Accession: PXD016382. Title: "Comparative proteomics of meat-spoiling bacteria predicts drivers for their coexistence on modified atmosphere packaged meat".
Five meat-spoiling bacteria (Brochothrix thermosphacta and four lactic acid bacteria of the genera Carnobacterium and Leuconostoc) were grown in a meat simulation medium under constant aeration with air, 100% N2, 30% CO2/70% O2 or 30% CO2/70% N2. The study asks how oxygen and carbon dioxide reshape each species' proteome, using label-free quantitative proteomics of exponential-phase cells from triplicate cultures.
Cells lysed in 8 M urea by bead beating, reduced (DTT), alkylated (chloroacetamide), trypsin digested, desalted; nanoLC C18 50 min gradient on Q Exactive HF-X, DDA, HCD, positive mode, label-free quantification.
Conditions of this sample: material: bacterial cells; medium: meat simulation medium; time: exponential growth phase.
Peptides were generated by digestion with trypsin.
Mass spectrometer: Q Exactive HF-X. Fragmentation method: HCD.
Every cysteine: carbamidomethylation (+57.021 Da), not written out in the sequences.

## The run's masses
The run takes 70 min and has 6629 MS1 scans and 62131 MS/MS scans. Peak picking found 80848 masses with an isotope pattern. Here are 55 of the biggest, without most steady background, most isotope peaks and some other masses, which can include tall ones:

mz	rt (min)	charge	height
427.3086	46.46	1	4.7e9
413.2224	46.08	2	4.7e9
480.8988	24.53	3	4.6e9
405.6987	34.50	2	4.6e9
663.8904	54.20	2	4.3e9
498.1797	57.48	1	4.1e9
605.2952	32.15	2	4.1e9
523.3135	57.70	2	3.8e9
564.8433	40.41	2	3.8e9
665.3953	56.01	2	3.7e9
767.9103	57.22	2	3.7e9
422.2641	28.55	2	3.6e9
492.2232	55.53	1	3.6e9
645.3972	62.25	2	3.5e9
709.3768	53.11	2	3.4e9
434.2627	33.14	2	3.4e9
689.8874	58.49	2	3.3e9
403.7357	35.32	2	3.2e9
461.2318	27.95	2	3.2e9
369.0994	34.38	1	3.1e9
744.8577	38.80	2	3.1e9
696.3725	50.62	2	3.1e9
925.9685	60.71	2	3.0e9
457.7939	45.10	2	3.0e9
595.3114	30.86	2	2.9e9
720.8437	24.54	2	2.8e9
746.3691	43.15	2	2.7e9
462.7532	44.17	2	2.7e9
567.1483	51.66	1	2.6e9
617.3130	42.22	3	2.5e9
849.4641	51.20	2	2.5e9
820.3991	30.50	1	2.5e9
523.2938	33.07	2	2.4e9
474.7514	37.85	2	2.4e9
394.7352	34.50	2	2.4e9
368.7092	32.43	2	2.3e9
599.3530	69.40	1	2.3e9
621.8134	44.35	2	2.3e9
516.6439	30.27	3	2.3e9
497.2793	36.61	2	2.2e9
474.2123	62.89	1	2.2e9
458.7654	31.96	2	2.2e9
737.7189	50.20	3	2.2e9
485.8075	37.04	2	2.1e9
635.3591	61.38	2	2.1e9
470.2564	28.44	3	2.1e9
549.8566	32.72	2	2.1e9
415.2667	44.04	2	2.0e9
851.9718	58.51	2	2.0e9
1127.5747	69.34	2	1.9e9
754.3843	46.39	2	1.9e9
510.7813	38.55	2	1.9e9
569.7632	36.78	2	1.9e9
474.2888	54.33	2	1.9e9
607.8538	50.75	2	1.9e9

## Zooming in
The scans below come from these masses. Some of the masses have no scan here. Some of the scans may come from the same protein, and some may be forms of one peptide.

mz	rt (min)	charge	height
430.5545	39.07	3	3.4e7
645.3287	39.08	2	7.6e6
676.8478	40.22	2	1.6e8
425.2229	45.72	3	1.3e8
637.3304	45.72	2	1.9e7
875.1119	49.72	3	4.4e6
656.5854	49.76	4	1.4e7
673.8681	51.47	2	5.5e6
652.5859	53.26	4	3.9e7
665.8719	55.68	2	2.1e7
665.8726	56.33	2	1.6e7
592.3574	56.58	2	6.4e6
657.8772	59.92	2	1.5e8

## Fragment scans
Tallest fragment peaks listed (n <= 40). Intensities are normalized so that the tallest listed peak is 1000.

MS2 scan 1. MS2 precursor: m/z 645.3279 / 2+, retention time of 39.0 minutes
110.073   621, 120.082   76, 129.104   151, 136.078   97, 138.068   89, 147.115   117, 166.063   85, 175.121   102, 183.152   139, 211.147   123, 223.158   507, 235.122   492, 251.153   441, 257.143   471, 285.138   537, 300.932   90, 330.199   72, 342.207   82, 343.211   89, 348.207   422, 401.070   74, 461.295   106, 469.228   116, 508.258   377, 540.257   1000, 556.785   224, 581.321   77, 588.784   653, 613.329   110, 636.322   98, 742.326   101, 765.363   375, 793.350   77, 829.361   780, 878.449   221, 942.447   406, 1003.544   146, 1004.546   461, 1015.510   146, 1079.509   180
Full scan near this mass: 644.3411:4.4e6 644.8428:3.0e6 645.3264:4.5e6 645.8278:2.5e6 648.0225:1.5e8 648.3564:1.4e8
Putative IDs:
- IPHISTGDM(+15.99)FR, 99%
Protein: Adenylate kinase (adk, A0AAW9JXV1)
Fragment annotation:
540.26: y9 2+
829.36: y7
588.78: y10 2+
110.07: imm H
223.16: int. HI-CO
235.12: int. PH
251.15: int. HI
348.21: b3
942.45: y8
508.26: y9-CH4SO 2+
765.36: y7-CH4SO
556.79: y10-CH4SO 2+
878.45: y8-CH4SO
1079.51: y9
1015.51: y9-CH4SO
183.15: a2
211.15: b2
469.23: y3
613.33: prec-CH4SO 2+
461.30: b4
175.12: y1
742.33: y6
636.32: prec-H2O 2+
120.08: imm F
330.20: b3-H2O

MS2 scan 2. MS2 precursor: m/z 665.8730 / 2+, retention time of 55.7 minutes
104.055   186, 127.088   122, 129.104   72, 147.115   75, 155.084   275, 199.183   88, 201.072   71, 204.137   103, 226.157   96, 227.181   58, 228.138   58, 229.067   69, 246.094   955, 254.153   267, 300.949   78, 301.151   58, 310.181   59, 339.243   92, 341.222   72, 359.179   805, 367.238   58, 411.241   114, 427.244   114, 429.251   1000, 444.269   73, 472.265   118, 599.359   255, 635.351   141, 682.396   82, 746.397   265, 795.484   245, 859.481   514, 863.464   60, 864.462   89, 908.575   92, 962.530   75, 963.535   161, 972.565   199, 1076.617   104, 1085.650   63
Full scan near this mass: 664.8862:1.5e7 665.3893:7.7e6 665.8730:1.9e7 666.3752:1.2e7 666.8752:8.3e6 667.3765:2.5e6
Putative IDs:
- MNLILM(+15.99)GLPGAGK, 99%
Protein: Adenylate kinase (adk, A0AAW9JXV1)
Fragment annotation:
429.25: y5
246.09: b2
359.18: b3
859.48: y9
155.08: int. PG
746.40: y8
599.36: y7
795.48: y9-CH4SO
972.57: y10
104.06: imm M
127.09: int. PG-CO
472.27: b4
204.14: y2
682.40: y8-CH4SO
147.12: y1
444.27: a4
129.10: y1-H2O
341.22: int. NLI
229.07: b2-NH3
1085.65: y11
228.14: int. NL

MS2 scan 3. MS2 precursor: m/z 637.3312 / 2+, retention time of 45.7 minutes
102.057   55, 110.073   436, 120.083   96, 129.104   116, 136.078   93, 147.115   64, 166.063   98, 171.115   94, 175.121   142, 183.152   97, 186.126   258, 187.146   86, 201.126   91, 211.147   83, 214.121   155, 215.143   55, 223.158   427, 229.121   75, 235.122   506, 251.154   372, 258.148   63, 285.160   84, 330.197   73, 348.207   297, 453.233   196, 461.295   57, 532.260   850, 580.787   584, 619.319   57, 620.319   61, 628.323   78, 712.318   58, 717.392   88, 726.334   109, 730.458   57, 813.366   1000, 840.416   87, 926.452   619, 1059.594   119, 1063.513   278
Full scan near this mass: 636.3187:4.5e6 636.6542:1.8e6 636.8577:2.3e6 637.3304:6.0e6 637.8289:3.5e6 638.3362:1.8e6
Compared with scan 1, this peptide measures about 15.99 Da lighter. Shared peaks include scan 1's b2, b3, b4 and y1. Shifted by that mass: that scan's y3 to 453.23, y6 to 726.33, y7 to 813.37, y8 to 926.45, y9 to 1063.51.
Putative IDs:
- IPHISTGDMFR, 99%
Protein: Adenylate kinase (adk, A0AAW9JXV1)
Fragment annotation:
813.37: y7
532.26: y9 2+
926.45: y8
580.79: y10 2+
235.12: int. PH
110.07: imm H
223.16: int. HI-CO
251.15: int. HI
348.21: b3
1063.51: y9
453.23: y3
175.12: y1
726.33: y6
183.15: a2
120.08: imm F
201.13: int. IS
211.15: b2
628.32: prec-H2O 2+
330.20: b3-H2O
461.30: b4

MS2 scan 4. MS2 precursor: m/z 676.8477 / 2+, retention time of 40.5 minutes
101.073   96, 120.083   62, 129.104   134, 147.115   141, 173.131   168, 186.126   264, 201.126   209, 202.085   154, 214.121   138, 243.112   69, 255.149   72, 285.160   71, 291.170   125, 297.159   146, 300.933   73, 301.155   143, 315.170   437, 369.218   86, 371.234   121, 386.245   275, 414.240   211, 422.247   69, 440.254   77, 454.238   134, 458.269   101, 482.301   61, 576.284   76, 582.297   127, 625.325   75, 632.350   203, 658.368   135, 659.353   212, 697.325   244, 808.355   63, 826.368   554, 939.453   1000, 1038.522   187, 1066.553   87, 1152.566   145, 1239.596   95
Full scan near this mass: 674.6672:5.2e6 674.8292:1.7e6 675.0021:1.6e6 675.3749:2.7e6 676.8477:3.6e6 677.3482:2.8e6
Putative IDs:
- GTQAEQIVDTYK, 90%
Protein: Adenylate kinase (adk, A0AAW9JXV1)
Fragment annotation:
147.12: y1
1066.55: y9
625.33: y5

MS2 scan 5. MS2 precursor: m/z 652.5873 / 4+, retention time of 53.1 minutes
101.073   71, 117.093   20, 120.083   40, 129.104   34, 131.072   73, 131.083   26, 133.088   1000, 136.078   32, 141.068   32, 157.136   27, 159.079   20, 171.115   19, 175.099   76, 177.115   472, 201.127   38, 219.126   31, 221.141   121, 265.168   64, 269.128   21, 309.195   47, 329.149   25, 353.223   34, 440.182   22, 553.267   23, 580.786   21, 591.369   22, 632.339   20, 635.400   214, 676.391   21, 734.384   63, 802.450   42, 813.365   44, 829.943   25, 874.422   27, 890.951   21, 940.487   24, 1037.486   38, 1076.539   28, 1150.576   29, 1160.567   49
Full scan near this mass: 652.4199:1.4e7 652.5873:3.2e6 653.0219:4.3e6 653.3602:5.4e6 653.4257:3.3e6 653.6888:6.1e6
Putative IDs:
- GTQAEQIVDTYKIPHISTGDMFR, 60%
Protein: Adenylate kinase (adk, A0AAW9JXV1), if the peptide is right
Fragment annotation:
101.07: imm Q
1160.57: y10
813.37: y7
120.08: imm F
136.08: imm Y
141.07: b2-H2O
131.08: a2
940.49: y16 2+
580.79: y10 2+
890.95: y15 2+
269.13: b3-H2O
159.08: b2

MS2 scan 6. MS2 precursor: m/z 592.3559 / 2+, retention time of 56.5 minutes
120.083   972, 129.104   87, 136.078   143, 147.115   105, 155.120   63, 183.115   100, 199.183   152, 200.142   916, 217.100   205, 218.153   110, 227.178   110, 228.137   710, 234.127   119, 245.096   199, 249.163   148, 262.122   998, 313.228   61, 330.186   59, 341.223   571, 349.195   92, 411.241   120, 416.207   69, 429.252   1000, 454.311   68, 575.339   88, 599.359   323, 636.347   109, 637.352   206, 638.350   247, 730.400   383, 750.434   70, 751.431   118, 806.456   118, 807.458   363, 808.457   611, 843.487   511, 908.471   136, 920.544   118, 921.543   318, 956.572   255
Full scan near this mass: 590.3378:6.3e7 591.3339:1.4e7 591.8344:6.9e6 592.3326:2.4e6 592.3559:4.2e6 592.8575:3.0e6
Relative to scan 2, this peptide measures about 147.03 Da lighter. Recurring here: that scan's y1, y5 and y7.
Putative IDs:
- NLILMGLPGAGK, 99%
Protein: Adenylate kinase (adk, A0AAW9JXV1)
Fragment annotation:
429.25: y5
200.14: a2
228.14: b2
341.22: b3
843.49: y9
730.40: y8
599.36: y7
956.57: y10
199.18: int. LI-CO
227.18: int. LI
147.12: y1
129.10: y1-H2O
454.31: b4
313.23: a3

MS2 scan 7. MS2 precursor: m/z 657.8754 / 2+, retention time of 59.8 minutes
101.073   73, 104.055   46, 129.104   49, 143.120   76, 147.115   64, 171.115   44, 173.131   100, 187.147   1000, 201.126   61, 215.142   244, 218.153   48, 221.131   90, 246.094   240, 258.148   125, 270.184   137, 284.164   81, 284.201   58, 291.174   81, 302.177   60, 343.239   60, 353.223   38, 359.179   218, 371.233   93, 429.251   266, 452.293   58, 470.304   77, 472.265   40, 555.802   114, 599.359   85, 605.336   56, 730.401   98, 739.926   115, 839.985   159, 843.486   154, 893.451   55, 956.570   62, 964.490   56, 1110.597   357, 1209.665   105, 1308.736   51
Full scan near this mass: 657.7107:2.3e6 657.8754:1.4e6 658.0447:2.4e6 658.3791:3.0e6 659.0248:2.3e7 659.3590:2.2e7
Compared with scan 2, this peptide measures about 16.00 Da lighter. Shared peaks include that scan's b2, b3, b4, y1, y5 and y7. Shifted by that mass: that scan's y8 to 730.40, y9 to 843.49, y10 to 956.57.
Putative IDs:
- MNLILMGLPGAGK, 99%
Protein: Adenylate kinase (adk, A0AAW9JXV1)
Fragment annotation:
429.25: y5
246.09: b2
359.18: b3
843.49: y9
258.15: y3-NH3
730.40: y8
599.36: y7
147.12: y1
956.57: y10
129.10: y1-H2O
104.06: imm M
472.27: b4

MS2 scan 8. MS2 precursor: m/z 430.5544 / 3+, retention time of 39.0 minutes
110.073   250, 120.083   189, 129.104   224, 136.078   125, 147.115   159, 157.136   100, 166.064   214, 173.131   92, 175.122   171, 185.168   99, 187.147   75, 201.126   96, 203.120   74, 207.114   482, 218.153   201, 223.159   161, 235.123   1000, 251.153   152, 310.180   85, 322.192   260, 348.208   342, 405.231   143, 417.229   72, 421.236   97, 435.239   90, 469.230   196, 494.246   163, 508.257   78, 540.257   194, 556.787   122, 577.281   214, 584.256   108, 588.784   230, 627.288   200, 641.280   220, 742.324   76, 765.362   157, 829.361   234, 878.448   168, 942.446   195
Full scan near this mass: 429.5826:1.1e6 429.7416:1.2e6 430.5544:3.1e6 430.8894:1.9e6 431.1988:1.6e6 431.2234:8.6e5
The same neutral mass as scan 1, in a different charge state and at about the same time. The peaks in common include that scan's b3, y1, y3, y6, y7, y8, y9 2+ and y10 2+.
Putative IDs:
- IPHISTGDM(+15.99)FR, 99%
Protein: Adenylate kinase (adk, A0AAW9JXV1)
Fragment annotation:
348.21: b3
322.19: y2
110.07: imm H
829.36: y7
588.78: y10 2+
641.28: y5
577.28: y5-CH4SO
469.23: y3
942.45: y8
540.26: y9 2+
120.08: imm F
175.12: y1
878.45: y8-CH4SO
765.36: y7-CH4SO
405.23: y3-CH4SO
556.79: y10-CH4SO 2+
584.26: y4
435.24: int. PHIS
508.26: y9-CH4SO 2+
742.32: y6

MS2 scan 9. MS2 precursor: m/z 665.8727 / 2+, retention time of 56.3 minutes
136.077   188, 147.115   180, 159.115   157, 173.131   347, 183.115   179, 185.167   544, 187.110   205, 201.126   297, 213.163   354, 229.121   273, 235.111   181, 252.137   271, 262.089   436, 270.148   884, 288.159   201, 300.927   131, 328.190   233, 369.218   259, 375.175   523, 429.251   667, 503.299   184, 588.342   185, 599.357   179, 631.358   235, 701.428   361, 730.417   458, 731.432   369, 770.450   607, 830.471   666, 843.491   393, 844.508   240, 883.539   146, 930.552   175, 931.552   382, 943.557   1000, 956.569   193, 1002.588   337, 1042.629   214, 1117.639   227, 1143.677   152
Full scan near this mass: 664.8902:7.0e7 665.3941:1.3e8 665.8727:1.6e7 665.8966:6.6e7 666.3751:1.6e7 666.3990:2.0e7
Same precursor as scan 2. A modification may sit on another residue here, which would move the fragments between the two sites. Recurring here: scan 2's y1, y5 and y7.
Putative IDs:
- M(+15.99)NLILMGLPGAGK, 99%
Protein: Adenylate kinase (adk, A0AAW9JXV1)
Fragment annotation:
429.25: y5
375.18: b3
262.09: b2
843.49: y9
187.11: y2-NH3
956.57: y10
147.12: y1
599.36: y7
Likely interfering peptide: VSTVLELNDLVK (2+), giving b3 288.16, y5 588.34, y6 701.43, y7 830.47, y8 943.56, y9 1042.63, y10 1143.68

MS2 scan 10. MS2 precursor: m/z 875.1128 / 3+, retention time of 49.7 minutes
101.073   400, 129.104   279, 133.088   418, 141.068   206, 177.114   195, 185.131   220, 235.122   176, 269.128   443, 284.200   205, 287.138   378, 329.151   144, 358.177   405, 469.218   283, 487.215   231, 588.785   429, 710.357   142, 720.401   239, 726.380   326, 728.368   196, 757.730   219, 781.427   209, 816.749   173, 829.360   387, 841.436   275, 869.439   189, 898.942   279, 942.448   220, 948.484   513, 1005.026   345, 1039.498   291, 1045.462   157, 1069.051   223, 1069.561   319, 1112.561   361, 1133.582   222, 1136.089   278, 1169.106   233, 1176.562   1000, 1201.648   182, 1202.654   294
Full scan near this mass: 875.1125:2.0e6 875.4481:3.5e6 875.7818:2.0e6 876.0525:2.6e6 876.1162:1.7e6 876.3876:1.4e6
Compared with scan 8, the neutral mass is about 1333.68 Da heavier. Recurring here: scan 8's y3, y7 and y10 2+.
Putative IDs:
- GTQAEQIVDTYKIPHISTGDM(+15.99)FR, 99%
Protein: Adenylate kinase (adk, A0AAW9JXV1)
Fragment annotation:
1176.56: y10
948.48: y16 2+
269.13: b3-H2O
588.79: y10 2+
358.18: b4
101.07: imm Q
829.36: y7
287.14: b3
1112.56: y10-CH4SO
1005.03: y17 2+
1069.56: y18 2+ 13C
469.22: y3
898.94: y15 2+
841.44: b15 2+
1169.11: y20 2+
487.22: b5
1069.05: y18 2+
1133.58: y19 2+
942.45: b9
141.07: b2-H2O
728.37: b7
869.44: prec-NH3 3+
235.12: y3 2+
329.15: int. QAE
710.36: b7-H2O

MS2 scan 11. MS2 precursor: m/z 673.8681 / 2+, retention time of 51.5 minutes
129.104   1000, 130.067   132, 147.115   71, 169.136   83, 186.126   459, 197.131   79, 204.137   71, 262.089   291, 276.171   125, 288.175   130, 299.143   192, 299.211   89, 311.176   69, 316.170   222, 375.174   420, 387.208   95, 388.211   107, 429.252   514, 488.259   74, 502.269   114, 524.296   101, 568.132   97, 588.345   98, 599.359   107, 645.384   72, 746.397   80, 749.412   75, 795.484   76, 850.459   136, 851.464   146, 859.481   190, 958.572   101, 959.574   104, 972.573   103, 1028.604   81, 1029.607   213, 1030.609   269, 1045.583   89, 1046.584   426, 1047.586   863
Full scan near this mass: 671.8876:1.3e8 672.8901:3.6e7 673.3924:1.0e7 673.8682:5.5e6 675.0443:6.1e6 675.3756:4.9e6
Against scan 2, this peptide measures about 15.99 Da heavier. Recurring here: that scan's y1, y2, y5, y7, y8, y9 and y10. Shifted by that mass: that scan's b2 to 262.09, b3 to 375.17, b4 to 488.26.
Putative IDs:
- M(+15.99)NLILM(+15.99)GLPGAGK, 90%
Protein: Adenylate kinase (adk, A0AAW9JXV1)
Fragment annotation:
129.10: y1-H2O
429.25: y5
186.13: y2-H2O
375.17: b3
262.09: b2
859.48: y9
599.36: y7
972.57: y10
746.40: y8
795.48: y9-CH4SO
488.26: b4
147.12: y1
204.14: y2
311.18: b3-CH4SO

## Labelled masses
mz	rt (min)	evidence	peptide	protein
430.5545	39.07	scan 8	IPHISTGDM(+15.99)FR	adk
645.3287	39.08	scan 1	IPHISTGDM(+15.99)FR	adk
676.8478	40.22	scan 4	GTQAEQIVDTYK	adk
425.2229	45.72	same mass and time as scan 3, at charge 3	IPHISTGDMFR	adk
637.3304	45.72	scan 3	IPHISTGDMFR	adk
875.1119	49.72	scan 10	GTQAEQIVDTYKIPHISTGDM(+15.99)FR	adk
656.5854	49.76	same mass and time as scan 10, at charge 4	GTQAEQIVDTYKIPHISTGDM(+15.99)FR	adk
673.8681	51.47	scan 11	M(+15.99)NLILM(+15.99)GLPGAGK	adk
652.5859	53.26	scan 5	GTQAEQIVDTYKIPHISTGDMFR (uncertain)	adk, if the peptide is right
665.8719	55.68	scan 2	MNLILM(+15.99)GLPGAGK	adk
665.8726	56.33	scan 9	M(+15.99)NLILMGLPGAGK	adk
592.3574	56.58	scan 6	NLILMGLPGAGK	adk
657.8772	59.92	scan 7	MNLILMGLPGAGK	adk

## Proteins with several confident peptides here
- Scans 1, 2, 3, 4, 6, 7, 8, 9, 10 and 11: 5 peptides of Adenylate kinase (adk, A0AAW9JXV1). These scans cover residues 1-36 of its 215 residues. Scan 5 may belong here too.